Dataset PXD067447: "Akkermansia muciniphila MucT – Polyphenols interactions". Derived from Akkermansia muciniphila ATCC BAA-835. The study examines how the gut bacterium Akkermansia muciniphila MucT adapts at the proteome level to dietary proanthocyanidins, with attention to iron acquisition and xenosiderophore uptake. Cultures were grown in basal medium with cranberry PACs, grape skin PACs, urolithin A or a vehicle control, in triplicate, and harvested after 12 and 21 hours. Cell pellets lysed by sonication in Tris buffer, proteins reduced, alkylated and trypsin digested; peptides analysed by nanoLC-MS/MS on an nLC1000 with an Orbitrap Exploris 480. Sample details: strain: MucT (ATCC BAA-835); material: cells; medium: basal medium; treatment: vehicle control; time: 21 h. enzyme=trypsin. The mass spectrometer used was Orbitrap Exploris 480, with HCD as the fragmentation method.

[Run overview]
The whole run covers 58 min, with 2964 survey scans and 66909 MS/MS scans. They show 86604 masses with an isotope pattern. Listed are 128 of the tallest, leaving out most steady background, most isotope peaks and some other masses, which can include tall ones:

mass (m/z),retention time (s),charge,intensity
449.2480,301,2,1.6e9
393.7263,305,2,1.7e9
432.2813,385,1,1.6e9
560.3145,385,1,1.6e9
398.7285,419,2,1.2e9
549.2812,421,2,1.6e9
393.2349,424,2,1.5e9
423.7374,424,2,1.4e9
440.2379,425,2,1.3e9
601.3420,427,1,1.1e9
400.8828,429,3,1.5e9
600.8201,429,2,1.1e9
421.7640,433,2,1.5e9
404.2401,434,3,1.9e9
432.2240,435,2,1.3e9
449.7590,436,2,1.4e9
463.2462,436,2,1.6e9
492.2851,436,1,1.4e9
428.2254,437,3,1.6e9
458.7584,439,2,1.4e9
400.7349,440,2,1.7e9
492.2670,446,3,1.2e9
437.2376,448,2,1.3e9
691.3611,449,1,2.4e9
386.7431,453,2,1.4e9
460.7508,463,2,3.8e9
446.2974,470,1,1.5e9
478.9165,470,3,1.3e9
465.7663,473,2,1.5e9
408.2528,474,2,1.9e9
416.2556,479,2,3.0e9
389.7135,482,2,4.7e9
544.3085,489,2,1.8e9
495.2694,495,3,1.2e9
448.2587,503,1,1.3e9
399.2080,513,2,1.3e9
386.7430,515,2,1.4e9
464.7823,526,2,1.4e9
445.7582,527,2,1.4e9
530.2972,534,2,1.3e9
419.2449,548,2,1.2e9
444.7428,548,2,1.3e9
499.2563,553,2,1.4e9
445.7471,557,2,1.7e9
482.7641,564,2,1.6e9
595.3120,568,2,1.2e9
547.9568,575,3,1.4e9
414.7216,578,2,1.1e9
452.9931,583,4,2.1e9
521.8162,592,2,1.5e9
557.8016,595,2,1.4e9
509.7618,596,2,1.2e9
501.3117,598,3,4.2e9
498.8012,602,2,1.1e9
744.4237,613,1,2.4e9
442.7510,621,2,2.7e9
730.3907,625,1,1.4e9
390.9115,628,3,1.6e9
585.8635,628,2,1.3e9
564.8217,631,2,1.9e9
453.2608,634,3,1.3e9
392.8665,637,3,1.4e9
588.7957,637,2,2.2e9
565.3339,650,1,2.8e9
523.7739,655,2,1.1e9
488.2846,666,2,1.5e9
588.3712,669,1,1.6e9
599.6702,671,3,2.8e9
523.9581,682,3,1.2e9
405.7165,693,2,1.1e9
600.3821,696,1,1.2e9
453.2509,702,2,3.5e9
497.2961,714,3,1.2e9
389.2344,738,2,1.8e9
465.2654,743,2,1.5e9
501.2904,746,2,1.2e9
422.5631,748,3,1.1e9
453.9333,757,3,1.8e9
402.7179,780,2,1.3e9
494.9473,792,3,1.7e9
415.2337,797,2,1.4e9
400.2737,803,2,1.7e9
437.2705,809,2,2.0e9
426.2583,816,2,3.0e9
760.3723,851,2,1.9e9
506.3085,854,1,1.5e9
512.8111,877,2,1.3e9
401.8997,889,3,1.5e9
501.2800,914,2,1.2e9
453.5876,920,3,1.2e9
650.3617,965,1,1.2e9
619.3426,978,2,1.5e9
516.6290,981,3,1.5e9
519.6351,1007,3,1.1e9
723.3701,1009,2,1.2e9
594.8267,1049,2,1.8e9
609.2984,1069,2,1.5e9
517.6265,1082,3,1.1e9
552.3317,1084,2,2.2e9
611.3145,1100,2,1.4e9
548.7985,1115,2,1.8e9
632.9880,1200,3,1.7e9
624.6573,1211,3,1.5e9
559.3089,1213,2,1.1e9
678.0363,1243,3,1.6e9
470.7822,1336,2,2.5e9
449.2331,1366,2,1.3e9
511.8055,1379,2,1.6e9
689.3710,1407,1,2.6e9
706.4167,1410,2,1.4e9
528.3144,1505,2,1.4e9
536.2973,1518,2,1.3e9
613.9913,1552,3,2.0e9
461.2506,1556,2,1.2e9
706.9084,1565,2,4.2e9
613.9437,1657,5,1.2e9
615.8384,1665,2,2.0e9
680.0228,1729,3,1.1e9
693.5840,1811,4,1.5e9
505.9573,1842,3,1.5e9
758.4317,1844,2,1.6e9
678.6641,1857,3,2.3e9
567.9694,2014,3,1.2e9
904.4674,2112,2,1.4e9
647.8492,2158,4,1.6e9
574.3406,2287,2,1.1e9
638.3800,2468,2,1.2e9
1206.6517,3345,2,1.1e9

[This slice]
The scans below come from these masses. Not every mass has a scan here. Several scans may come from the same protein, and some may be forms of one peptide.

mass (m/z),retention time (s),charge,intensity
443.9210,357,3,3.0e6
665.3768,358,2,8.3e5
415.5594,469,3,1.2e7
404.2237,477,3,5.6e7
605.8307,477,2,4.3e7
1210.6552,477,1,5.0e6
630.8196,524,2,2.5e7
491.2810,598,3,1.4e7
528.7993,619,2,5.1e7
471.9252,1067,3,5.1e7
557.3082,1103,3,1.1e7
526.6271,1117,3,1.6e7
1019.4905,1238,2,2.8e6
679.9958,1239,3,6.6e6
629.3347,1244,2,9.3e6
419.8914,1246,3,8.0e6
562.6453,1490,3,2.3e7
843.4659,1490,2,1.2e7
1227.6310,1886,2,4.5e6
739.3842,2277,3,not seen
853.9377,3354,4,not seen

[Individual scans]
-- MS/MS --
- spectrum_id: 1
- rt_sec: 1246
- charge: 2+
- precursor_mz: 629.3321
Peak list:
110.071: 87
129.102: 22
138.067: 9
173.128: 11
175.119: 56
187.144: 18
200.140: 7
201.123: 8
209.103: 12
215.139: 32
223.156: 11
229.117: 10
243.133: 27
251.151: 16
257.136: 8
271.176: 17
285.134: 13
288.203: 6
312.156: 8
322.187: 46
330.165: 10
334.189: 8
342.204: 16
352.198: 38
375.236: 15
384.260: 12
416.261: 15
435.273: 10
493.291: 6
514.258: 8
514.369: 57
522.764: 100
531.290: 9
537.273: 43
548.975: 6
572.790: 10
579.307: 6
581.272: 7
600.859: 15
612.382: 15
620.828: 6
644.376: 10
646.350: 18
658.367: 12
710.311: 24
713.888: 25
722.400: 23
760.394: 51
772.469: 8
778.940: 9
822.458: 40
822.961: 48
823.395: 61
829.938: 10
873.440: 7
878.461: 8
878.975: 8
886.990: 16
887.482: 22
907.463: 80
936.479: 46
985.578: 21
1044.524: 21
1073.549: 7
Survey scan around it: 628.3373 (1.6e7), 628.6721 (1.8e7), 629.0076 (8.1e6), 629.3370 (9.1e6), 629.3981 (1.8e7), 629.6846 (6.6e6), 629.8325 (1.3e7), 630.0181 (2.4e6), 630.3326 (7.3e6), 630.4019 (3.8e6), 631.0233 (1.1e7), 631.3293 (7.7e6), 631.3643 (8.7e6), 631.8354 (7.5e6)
Peptide: IAHLLEQYDR [0.99]
From: Uncharacterized protein (Amuc_0919, B2UQL6)
Peak identities: immonium H (110.071); y(6) (823.395); y(1) (175.119); b(3) (322.187); y(7) (936.479); y(8)²⁺ (537.273); y(5) (710.311); y(9)²⁺ (572.790); b(4) (435.273); y(4) (581.272)

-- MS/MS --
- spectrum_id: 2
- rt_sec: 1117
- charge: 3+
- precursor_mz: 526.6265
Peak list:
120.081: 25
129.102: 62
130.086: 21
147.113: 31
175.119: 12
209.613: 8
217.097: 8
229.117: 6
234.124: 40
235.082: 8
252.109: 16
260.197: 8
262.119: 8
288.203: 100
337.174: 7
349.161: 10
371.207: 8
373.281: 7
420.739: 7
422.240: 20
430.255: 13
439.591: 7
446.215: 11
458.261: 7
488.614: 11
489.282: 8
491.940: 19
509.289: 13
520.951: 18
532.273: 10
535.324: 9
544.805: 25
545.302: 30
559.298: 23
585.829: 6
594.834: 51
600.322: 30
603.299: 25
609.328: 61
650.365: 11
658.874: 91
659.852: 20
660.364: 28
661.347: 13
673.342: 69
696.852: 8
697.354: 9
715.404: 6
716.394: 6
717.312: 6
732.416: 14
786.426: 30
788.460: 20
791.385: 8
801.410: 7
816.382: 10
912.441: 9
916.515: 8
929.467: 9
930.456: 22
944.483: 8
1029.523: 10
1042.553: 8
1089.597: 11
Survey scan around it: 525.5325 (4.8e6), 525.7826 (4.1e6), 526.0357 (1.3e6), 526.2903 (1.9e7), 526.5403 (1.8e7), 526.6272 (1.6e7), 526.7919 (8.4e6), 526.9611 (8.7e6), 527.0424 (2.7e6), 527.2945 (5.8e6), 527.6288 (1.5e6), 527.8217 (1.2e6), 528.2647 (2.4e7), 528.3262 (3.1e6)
Peptide: NFKVTENRTDLLK [0.99]
From: Uncharacterized protein (Amuc_0919, B2UQL6)
Peak identities: y(11)²⁺ (658.874); y(1)-H2O (129.102); y(10)²⁺ (594.834); a(2) (234.124); y(1) (147.113); y(9)²⁺ (545.302); immonium F (120.081); b(10)²⁺ (603.299); y(1)-NH3 (130.086); precursor-NH3³⁺ (520.951); y(12)²⁺ (732.416); y(7)²⁺ (430.255); y(12)³⁺ (488.614); y(9) (1089.597); y(11)-NH3²⁺ (650.365); b(7)-NH3 (816.382); y(2) (260.197); b(2) (262.119); b(4) (489.282); y(3) (373.281); internal-KVTE (458.261); y(11)³⁺ (439.591); y(10)-H2O²⁺ (585.829)
Probable second peptide in the scan: NHPPLNLVEATQKKEDIR (4+, m/z 526.29): y(1) (175.119); b(2) (252.109); y(2) (288.203); b(3) (349.161); b(4) (446.215); y(4) (532.273); b(5) (559.298); y(5) (660.364); b(6) (673.342); b(7) (786.426); y(6) (788.460)

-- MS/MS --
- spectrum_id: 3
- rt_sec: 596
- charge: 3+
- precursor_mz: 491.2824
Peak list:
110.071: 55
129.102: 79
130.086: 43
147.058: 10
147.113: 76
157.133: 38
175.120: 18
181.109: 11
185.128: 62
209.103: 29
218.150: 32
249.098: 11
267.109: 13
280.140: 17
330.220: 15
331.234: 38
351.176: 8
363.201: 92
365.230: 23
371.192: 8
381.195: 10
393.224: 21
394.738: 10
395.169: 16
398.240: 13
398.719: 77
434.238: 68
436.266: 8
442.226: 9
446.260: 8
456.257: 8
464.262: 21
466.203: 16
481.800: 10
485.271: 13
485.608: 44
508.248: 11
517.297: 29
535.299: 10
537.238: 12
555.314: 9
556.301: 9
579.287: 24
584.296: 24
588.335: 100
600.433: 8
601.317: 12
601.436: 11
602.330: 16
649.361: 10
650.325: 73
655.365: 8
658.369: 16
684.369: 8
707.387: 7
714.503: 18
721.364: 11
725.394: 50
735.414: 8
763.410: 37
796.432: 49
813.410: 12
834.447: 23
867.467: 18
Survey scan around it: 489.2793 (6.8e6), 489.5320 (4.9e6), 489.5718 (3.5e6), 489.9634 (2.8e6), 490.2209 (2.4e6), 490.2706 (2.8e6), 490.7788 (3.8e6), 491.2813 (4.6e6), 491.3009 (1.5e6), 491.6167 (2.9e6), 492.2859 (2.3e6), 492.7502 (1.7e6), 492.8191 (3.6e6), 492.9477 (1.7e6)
Peptide: RVAEVEELKSRR [0.90]
From: Uncharacterized protein (Amuc_0919, B2UQL6)
Peak identities: precursor-NH3³⁺ (485.608); y(1) (175.120); y(11)²⁺ (658.369); y(5)²⁺ (330.220); b(7) (813.410); b(11)²⁺ (649.361); y(6)²⁺ (394.738); b(6) (684.369); b(4) (456.257)
Probable second peptide in the scan: LAAHAADLAK (2+, m/z 490.78): y(1) (147.113); b(2) (185.128); y(2) (218.150); y(3) (331.234); b(4) (393.224); y(4) (446.260); b(5) (464.262); y(5) (517.297); b(6) (535.299); y(6) (588.335); b(7) (650.325); y(7) (725.394); b(8) (763.410); y(8) (796.432); b(9) (834.447); y(9) (867.467)

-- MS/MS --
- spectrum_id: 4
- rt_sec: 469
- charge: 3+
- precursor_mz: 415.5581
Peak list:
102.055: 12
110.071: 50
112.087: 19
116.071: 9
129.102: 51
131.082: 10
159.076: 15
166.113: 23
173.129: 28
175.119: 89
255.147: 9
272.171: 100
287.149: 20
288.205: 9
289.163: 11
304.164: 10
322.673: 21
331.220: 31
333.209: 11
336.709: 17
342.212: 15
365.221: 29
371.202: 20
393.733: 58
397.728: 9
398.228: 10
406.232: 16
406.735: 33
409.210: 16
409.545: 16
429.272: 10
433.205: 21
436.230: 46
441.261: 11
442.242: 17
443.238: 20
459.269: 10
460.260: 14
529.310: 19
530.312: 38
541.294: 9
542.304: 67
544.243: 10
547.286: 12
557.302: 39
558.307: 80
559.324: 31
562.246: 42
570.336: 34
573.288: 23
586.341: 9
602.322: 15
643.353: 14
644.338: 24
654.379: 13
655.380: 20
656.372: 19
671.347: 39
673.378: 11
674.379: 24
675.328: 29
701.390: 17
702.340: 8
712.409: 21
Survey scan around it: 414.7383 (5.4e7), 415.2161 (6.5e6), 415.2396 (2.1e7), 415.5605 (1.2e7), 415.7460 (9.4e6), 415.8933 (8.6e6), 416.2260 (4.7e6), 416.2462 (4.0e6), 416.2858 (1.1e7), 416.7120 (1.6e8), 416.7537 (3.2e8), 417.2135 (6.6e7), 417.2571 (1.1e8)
Peptide: VRDAKLEEER [0.50]; alternatively VRDAKIEEER [0.50]
From: Uncharacterized protein (Amuc_0919, B2UQL6)
Peak identities (best match): y(1) (175.119); y(4) (562.246); b(5) (570.336); b(7)²⁺ (406.735); y(5) (675.328); y(9)²⁺ (573.288); y(3) (433.205); b(3) (371.202); immonium R-NH3 (112.087); b(4) (442.242); b(6)²⁺ (342.212); immonium E (102.055); b(6)-H2O²⁺ (333.209); y(2) (304.164); y(4)-H2O (544.243); b(7)-NH3²⁺ (398.228); b(7)-H2O²⁺ (397.728)

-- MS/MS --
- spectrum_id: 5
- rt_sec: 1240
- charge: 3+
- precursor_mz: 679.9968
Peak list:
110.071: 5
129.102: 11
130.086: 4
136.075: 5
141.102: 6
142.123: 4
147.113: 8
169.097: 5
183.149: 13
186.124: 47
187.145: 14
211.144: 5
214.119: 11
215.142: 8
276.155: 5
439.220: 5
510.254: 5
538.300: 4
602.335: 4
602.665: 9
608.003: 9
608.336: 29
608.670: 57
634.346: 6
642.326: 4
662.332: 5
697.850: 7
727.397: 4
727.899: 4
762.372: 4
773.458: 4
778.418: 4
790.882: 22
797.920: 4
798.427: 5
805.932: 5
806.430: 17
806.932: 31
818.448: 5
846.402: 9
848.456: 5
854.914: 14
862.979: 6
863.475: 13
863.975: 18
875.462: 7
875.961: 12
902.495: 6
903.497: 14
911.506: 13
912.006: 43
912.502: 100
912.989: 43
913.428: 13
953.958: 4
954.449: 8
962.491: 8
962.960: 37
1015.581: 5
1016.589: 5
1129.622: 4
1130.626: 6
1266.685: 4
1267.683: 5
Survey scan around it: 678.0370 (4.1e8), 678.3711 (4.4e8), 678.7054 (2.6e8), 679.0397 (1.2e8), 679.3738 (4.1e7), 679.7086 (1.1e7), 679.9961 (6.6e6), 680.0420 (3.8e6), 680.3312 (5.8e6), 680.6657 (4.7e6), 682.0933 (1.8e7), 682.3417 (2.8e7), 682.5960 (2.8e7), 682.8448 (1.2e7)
Peptide: ITDQGEAALRDQTEAYEK [0.99]
From: Uncharacterized protein (Amuc_0919, B2UQL6)
Peak identities: y(17)²⁺ (962.960); y(14)²⁺ (790.882); y(15)²⁺ (854.914); a(2) (187.145); y(1)-H2O (129.102); y(15)-NH3²⁺ (846.402); b(2) (215.142); y(1) (147.113); y(17)-NH3²⁺ (954.449); y(12)²⁺ (697.850); immonium Y (136.075); y(3) (439.220); y(11)²⁺ (662.332); y(2) (276.155); y(4) (510.254); y(17)-H2O²⁺ (953.958); y(1)-NH3 (130.086); y(13)²⁺ (762.372)

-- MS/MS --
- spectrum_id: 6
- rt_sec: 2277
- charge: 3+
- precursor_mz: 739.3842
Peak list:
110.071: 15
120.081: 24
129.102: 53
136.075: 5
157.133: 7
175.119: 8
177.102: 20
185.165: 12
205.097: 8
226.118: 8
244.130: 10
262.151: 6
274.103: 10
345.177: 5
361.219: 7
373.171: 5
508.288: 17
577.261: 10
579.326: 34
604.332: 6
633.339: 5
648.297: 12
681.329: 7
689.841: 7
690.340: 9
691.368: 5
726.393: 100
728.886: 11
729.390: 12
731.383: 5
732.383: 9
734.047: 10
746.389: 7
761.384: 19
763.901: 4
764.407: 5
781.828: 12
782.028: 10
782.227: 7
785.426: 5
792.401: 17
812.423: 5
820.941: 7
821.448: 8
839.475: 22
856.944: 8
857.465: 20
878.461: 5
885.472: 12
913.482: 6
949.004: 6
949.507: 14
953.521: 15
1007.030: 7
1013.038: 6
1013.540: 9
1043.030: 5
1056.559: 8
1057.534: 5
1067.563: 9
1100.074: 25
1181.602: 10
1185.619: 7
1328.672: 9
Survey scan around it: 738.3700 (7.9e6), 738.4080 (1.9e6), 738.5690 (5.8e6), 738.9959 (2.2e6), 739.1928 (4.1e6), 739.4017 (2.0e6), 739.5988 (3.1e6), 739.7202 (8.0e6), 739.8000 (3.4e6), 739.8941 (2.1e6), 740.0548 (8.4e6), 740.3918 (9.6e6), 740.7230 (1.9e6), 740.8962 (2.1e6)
Peptide: GFDKEAIKFNNNIFAFVNK [0.90]
From: SGNH domain-containing protein (CXU09_08190, A0AAP8NM35)
Peak identities: y(1)-H2O (129.102); immonium F (120.081); a(2) (177.102); b(7) (761.384); b(6) (648.297); y(2)-NH3 (244.130); b(5) (577.261); b(12)²⁺ iso1 (690.340); y(7)-NH3 (821.448); b(2) (205.097); b(12)²⁺ (689.841); b(13)²⁺ (746.389); b(12)-NH3²⁺ (681.329)

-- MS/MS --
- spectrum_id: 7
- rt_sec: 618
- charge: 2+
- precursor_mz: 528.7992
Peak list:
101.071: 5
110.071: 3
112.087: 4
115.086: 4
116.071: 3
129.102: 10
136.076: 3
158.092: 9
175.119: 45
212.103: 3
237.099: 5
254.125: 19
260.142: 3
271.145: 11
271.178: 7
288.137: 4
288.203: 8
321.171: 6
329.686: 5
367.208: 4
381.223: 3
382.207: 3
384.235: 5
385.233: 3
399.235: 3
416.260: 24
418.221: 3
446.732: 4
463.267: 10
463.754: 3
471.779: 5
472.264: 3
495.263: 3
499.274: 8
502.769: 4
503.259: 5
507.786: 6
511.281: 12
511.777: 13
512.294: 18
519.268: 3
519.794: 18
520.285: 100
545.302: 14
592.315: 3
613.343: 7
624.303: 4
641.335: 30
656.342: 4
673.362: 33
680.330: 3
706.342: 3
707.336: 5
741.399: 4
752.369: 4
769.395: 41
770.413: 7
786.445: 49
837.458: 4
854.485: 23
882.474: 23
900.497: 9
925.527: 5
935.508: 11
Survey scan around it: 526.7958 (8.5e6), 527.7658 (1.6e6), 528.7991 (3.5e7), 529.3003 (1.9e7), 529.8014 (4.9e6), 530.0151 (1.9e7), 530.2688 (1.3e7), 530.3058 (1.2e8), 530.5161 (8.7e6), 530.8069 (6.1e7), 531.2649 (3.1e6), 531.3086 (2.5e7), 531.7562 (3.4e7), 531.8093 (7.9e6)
Peptide: NRLQEQIR [0.99]
From: Uncharacterized protein (Amuc_0919, B2UQL6)
Peak identities: precursor-NH3²⁺ (520.285); y(6) (786.445); y(1) (175.119); b(6) (769.395); y(5) (673.362); b(5) (641.335); y(3) (416.260); b(7) (882.474); a(7) (854.485); b(2)-NH3 (254.125); b(4) (512.294); precursor-H2O²⁺ (519.794); y(4) (545.302); y(7)-NH3²⁺ (463.267); y(1)-NH3 (158.092); y(2) (288.203); a(5) (613.343); y(2)-NH3 (271.178); b(5)²⁺ (321.171); b(3) (384.235); y(7)-NH3 (925.527); immonium Q (101.071); y(7)²⁺ (471.779); b(3)-NH3 (367.208); b(6)-NH3 (752.369); a(6) (741.399); y(5)-NH3 (656.342); b(5)-NH3 (624.303); immonium R-NH3 (112.087); y(3)-NH3 (399.235); b(4)-NH3 (495.263)

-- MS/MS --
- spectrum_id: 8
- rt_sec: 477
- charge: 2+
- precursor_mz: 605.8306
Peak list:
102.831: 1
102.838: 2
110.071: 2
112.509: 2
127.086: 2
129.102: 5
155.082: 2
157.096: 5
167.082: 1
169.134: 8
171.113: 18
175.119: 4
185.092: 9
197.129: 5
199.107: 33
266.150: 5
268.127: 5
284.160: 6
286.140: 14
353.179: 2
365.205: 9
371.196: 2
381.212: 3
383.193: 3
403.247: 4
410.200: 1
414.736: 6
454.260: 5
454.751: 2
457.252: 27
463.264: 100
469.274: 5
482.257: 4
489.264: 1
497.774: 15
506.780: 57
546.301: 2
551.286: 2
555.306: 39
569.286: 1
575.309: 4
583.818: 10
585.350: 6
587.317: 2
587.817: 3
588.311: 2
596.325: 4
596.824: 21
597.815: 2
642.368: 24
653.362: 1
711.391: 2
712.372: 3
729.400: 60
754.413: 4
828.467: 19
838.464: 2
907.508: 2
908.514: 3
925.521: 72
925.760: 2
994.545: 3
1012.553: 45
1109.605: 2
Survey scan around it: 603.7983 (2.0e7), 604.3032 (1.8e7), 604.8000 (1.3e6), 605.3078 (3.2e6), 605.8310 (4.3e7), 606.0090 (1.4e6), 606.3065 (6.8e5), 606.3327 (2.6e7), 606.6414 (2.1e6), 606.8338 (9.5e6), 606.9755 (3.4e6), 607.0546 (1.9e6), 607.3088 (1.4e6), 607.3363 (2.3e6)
Peptide: TPSPVSGKPNAR [0.99]
From: Uncharacterized protein (Amuc_0919, B2UQL6)
Peak identities: y(9)²⁺ (463.264); y(9) (925.521); y(7) (729.400); y(10)²⁺ (506.780); y(10) (1012.553); y(11)²⁺ (555.306); b(2) (199.107); y(4) (457.252); y(6) (642.368); precursor-H2O²⁺ (596.824); y(8) (828.467); a(2) (171.113); y(10)-H2O²⁺ (497.774); b(3) (286.140); internal-PS (185.092); y(7)²⁺ (365.205); internal-PV-CO (169.134); internal-SPV (284.160); y(8)²⁺ (414.736); y(5) (585.350); y(9)-H2O²⁺ (454.260); internal-SPV-H2O (266.150); b(3)-H2O (268.127); internal-PS-CO (157.096); internal-PV (197.129); internal-PVSGK (469.274); b(5) (482.257); y(1) (175.119); b(8) (754.413); b(4) (383.193); y(10)-H2O (994.545); internal-PSPV (381.212); y(7)-NH3 (712.372); y(7)-H2O (711.391); b(6)-H2O (551.286); y(9)-H2O (907.508); y(11)-H2O²⁺ (546.301); y(9)-NH3²⁺ (454.751); y(11) (1109.605); internal-PS-H2O (167.082)

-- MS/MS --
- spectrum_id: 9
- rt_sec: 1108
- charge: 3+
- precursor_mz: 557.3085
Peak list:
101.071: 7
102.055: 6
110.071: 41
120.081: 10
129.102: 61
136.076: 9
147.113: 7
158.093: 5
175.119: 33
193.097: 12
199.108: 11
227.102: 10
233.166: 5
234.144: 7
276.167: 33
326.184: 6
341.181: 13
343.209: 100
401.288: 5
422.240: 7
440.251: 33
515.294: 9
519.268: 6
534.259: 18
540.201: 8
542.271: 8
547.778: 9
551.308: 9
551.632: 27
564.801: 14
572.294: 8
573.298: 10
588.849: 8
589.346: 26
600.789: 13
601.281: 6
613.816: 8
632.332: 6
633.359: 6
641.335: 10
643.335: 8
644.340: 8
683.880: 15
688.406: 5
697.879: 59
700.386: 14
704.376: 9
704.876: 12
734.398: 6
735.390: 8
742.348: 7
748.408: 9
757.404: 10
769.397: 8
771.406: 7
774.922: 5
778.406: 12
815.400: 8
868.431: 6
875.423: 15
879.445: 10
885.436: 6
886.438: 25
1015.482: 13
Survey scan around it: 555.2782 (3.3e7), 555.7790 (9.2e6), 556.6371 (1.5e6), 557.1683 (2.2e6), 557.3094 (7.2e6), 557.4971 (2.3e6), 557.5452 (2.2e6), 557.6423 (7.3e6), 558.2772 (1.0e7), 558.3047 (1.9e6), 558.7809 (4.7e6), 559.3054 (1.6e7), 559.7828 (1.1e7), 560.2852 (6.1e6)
Relative to scan 7, the neutral mass is about 613.32 Da heavier. The peaks in common include that scan's b(5), b(6) and y(1).
Peptide: NRLQEQIRQVETR [0.99]
From: Uncharacterized protein (Amuc_0919, B2UQL6)
Peak identities: b(11)²⁺ (697.879); y(2) (276.167); y(1) (175.119); precursor-NH3³⁺ (551.632); y(11)²⁺ (700.386); b(5) (641.335); y(8)²⁺ (515.294); precursor-H2O³⁺ (551.308); b(12)²⁺ (748.408); b(6) (769.397); immonium Q (101.071); y(6)-NH3 (771.406); b(10)²⁺ (633.359); immonium E (102.055); y(5) (632.332); y(1)-NH3 (158.093)

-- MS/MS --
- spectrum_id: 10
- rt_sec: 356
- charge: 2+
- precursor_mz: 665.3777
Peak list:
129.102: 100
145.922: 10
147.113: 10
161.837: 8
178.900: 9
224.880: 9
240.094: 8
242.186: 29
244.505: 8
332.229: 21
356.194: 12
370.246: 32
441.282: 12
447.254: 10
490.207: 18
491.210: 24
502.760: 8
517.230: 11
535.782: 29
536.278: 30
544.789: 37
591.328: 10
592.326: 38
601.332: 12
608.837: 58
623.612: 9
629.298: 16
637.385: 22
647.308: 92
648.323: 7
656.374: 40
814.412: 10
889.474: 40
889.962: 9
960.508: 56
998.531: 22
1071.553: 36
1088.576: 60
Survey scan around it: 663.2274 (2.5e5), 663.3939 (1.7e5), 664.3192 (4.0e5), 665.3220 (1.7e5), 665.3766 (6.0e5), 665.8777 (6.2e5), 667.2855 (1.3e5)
Peptide: IKQAGQEKDGKK [0.99]
From: Uncharacterized protein (Amuc_0919, B2UQL6)
Peak identities: y(1)-H2O (129.102); y(10) (1088.576); y(11)²⁺ (608.837); y(9) (960.508); precursor-H2O²⁺ (656.374); y(8) (889.474); b(11)²⁺ (592.326); y(10)²⁺ (544.789); y(10)-NH3 (1071.553); b(3) (370.246); y(10)-NH3²⁺ (536.278); y(10)-H2O²⁺ (535.782); b(2) (242.186); b(9) (998.531); y(3) (332.229); b(4) (441.282); y(1) (147.113); y(4) (447.254)

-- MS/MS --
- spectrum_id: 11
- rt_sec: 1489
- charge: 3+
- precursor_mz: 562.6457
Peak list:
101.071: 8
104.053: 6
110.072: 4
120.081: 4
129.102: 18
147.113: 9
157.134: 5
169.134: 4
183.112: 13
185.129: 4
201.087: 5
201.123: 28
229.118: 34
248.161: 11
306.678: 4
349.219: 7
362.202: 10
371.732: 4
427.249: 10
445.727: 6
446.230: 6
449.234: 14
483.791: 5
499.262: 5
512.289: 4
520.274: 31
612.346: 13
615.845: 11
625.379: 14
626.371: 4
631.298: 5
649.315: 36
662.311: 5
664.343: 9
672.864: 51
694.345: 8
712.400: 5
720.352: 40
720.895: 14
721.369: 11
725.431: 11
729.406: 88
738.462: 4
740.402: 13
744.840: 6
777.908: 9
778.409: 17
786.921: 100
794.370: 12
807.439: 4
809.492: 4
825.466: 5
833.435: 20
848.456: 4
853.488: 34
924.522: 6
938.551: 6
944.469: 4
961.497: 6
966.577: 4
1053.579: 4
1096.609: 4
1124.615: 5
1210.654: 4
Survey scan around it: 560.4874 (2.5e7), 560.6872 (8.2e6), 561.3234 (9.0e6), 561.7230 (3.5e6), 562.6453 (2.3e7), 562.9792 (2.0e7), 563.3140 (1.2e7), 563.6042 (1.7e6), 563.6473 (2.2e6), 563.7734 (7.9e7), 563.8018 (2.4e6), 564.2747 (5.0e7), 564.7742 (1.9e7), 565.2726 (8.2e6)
Peptide: LDINRIQLAEASNTK [0.99]
From: Uncharacterized protein (Amuc_0919, B2UQL6)
Peak identities: y(14)²⁺ (786.921); y(13)²⁺ (729.406); y(12)²⁺ (672.864); y(7) (720.352); y(6) (649.315); b(7) (853.488); b(2) (229.118); y(5) (520.274); a(2) (201.123); y(8) (833.435); y(1)-H2O (129.102); y(14)-NH3²⁺ (778.409); y(13)-NH3²⁺ (720.895); y(4) (449.234); b(5) (612.346); b(6) (725.431); y(2) (248.161); y(11)²⁺ (615.845); b(7)²⁺ (427.249); y(3) (362.202); y(14)-H2O²⁺ (777.908); y(1) (147.113); immonium Q (101.071); y(9) (961.497); b(8)²⁺ (483.791); y(6)-H2O (631.298); internal-AE (201.087); internal-LA-CO (157.134); internal-DINR (499.262); internal-NRIQ (512.289); b(5)²⁺ (306.678); b(8) (966.577); y(9)-NH3 (944.469); internal-LA (185.129)

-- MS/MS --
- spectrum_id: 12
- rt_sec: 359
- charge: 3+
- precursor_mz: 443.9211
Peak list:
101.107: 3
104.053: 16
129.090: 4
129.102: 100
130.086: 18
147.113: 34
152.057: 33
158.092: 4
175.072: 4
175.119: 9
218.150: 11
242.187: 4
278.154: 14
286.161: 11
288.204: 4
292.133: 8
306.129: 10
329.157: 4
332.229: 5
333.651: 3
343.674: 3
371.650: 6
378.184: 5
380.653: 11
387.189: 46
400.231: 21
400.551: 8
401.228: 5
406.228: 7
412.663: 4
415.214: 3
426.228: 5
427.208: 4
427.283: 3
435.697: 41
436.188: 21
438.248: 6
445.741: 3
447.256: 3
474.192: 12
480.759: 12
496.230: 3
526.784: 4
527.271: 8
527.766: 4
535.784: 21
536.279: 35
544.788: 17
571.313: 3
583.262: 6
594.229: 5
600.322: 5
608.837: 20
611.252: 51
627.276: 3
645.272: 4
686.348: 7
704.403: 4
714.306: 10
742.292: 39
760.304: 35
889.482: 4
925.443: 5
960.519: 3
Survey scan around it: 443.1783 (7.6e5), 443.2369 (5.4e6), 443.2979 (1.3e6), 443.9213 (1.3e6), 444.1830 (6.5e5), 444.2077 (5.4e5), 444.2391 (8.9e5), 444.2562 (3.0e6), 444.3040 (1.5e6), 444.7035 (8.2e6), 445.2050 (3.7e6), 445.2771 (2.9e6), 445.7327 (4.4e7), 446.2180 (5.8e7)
Same neutral mass as scan 10, at another charge and at about the same time. Recurring here: that scan's b(2), y(1), y(3), y(4), y(8), y(9), y(10)²⁺ and y(11)²⁺.
Peptide: IKQAGQEKDGKK [0.99]
From: Uncharacterized protein (Amuc_0919, B2UQL6)
Peak identities: y(1)-H2O (129.102); y(10)-NH3²⁺ (536.279); y(1) (147.113); y(10)-H2O²⁺ (535.784); y(11)²⁺ (608.837); y(1)-NH3 (130.086); y(10)²⁺ (544.788); y(9)²⁺ (480.759); y(11)³⁺ (406.228); precursor-NH3³⁺ (438.248); y(3) (332.229); y(11)-NH3²⁺ (600.322); y(8) (889.482); y(6) (704.403); b(2) (242.187); y(9) (960.519); immonium K (101.107); y(4) (447.256)
Probable second peptide in the scan: DSDRHMK (2+, m/z 444.70): y(2) (278.154); y(3) (415.214); b(4) (474.192); y(4) (571.313); b(5) (611.252); b(6) (742.292)

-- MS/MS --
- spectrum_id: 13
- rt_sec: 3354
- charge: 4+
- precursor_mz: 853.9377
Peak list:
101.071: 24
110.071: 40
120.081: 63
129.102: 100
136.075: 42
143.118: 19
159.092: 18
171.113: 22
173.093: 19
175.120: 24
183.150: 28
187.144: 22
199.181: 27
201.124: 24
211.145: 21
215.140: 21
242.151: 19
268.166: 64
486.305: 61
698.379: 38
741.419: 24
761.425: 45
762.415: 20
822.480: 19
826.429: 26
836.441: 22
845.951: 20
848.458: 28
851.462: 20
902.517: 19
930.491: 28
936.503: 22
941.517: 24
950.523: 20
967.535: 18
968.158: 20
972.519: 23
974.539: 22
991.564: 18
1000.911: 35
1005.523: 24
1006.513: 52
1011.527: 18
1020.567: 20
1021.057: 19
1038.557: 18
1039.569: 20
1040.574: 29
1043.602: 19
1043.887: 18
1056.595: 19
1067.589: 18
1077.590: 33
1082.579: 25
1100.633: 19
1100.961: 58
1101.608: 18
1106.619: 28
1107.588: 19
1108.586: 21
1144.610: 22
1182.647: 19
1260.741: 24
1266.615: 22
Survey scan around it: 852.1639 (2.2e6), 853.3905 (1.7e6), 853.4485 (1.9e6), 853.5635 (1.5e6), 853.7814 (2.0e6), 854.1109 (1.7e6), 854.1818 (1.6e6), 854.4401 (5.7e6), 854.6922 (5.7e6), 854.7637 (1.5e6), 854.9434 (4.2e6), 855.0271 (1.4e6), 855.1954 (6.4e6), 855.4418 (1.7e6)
Peptide: unknown

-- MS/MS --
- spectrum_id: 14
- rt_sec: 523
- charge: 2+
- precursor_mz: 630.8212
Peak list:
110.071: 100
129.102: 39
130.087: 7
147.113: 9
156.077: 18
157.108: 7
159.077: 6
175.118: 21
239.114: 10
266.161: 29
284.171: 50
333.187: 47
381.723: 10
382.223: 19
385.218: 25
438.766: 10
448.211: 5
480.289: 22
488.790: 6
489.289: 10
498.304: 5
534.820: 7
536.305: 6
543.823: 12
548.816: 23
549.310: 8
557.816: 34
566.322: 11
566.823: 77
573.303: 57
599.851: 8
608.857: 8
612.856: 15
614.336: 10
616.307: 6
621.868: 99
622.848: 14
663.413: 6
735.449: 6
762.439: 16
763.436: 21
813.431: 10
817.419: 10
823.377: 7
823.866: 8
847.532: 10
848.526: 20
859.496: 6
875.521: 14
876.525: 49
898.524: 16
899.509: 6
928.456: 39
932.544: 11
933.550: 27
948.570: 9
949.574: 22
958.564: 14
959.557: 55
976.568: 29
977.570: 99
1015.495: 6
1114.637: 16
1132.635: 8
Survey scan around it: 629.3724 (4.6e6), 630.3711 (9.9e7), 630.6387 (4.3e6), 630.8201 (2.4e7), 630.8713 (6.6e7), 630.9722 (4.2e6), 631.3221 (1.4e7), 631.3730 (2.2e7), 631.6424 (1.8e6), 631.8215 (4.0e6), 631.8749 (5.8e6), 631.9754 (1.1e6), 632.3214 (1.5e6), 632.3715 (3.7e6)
Peptide: DATRQQLDSAR [0.90]
From: Uncharacterized protein (Amuc_0919, B2UQL6)
Peak identities: y(10)²⁺ (573.303); y(3) (333.187); b(8) (928.456); y(1) (175.118); b(7) (813.431); y(7) (817.419); y(1)-H2O (157.108); a(2) (159.077); b(9) (1015.495); y(4) (448.211)

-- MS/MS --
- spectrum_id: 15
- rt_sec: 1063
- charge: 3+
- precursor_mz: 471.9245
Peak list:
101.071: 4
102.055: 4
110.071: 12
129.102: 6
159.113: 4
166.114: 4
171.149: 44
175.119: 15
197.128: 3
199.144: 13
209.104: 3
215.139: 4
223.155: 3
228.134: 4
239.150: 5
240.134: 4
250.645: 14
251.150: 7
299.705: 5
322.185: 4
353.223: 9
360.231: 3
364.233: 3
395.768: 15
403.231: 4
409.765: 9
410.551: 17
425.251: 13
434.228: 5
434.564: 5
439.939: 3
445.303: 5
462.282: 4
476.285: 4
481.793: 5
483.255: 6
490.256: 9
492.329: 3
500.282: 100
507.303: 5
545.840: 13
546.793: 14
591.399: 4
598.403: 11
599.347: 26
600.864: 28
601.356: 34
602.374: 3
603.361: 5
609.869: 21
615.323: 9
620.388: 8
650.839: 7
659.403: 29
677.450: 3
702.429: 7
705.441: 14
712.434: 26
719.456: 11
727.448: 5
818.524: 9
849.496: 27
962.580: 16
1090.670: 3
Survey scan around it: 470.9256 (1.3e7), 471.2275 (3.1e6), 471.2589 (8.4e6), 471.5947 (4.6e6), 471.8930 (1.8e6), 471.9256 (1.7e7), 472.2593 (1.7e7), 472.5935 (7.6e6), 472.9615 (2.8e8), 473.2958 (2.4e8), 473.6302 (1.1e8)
Against scan 1, the neutral mass is about 156.10 Da heavier. The peaks in common include scan 1's b(3) and y(1). Moved by the same mass, divided by the ion's charge: that scan's y(8)²⁺ to 615.323 (y(9)²⁺ here), y(9)²⁺ to 650.839 (y(10)²⁺ here).
Peptide: IAHLLEQYDRR [0.90]
From: Uncharacterized protein (Amuc_0919, B2UQL6)
Peak identities: y(9)³⁺ (410.551); y(1) (175.119); y(8)²⁺ (546.793); immonium H (110.071); y(7)²⁺ (490.256); y(9)²⁺ (615.323); y(10)²⁺ (650.839); y(10)³⁺ iso1 (434.564); y(10)³⁺ (434.228); b(7)²⁺ (403.231); immonium Q (101.071); b(3) (322.185); y(2)²⁺ (166.114); immonium E (102.055)

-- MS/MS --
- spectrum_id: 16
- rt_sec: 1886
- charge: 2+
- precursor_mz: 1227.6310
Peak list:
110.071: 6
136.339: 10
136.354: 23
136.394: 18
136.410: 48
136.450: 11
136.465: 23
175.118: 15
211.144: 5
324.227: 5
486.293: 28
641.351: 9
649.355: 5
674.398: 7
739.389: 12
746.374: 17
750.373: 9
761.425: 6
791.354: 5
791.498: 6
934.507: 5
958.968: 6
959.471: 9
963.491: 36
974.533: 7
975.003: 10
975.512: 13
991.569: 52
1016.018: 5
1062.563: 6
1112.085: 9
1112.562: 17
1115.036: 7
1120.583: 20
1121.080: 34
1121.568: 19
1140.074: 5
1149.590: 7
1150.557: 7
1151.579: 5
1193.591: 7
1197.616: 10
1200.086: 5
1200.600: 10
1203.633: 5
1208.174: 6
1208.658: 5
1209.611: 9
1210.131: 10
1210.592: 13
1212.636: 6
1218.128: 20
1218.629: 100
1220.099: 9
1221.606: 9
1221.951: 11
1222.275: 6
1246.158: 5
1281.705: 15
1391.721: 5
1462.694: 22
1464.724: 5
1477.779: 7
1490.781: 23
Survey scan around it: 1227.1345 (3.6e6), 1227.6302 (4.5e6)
Peptide: not identified

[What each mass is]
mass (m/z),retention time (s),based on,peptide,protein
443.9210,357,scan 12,IKQAGQEKDGKK,Uncharacterized protein (B2UQL6)
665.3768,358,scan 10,IKQAGQEKDGKK,Uncharacterized protein (B2UQL6)
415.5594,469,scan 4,VRDAKLEEER (I or L uncertain),Uncharacterized protein (B2UQL6)
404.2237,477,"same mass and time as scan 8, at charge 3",TPSPVSGKPNAR,Uncharacterized protein (B2UQL6)
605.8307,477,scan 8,TPSPVSGKPNAR,Uncharacterized protein (B2UQL6)
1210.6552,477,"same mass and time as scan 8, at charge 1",TPSPVSGKPNAR,Uncharacterized protein (B2UQL6)
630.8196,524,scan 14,DATRQQLDSAR,Uncharacterized protein (B2UQL6)
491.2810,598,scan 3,RVAEVEELKSRR,Uncharacterized protein (B2UQL6)
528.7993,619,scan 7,NRLQEQIR,Uncharacterized protein (B2UQL6)
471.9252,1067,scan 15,IAHLLEQYDRR,Uncharacterized protein (B2UQL6)
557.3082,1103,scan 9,NRLQEQIRQVETR,Uncharacterized protein (B2UQL6)
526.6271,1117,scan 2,NFKVTENRTDLLK,Uncharacterized protein (B2UQL6)
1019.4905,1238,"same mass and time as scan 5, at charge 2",ITDQGEAALRDQTEAYEK,Uncharacterized protein (B2UQL6)
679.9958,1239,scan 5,ITDQGEAALRDQTEAYEK,Uncharacterized protein (B2UQL6)
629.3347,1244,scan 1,IAHLLEQYDR,Uncharacterized protein (B2UQL6)
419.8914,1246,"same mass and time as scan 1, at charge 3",IAHLLEQYDR,Uncharacterized protein (B2UQL6)
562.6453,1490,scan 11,LDINRIQLAEASNTK,Uncharacterized protein (B2UQL6)
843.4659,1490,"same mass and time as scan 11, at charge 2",LDINRIQLAEASNTK,Uncharacterized protein (B2UQL6)
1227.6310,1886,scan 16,unlabelled,-
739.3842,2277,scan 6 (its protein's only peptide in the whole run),GFDKEAIKFNNNIFAFVNK,SGNH domain-containing protein (A0AAP8NM35) (rests on one peptide)
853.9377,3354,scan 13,unlabelled,-

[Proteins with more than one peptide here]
- Scans 1, 2, 3, 4, 5, 7, 8, 9, 10, 11, 12, 14 and 15: 12 peptides of Uncharacterized protein (Amuc_0919, B2UQL6). These scans cover residues 82-105, 111-171, 174-186, 198-215 and 296-305 of its 338 residues.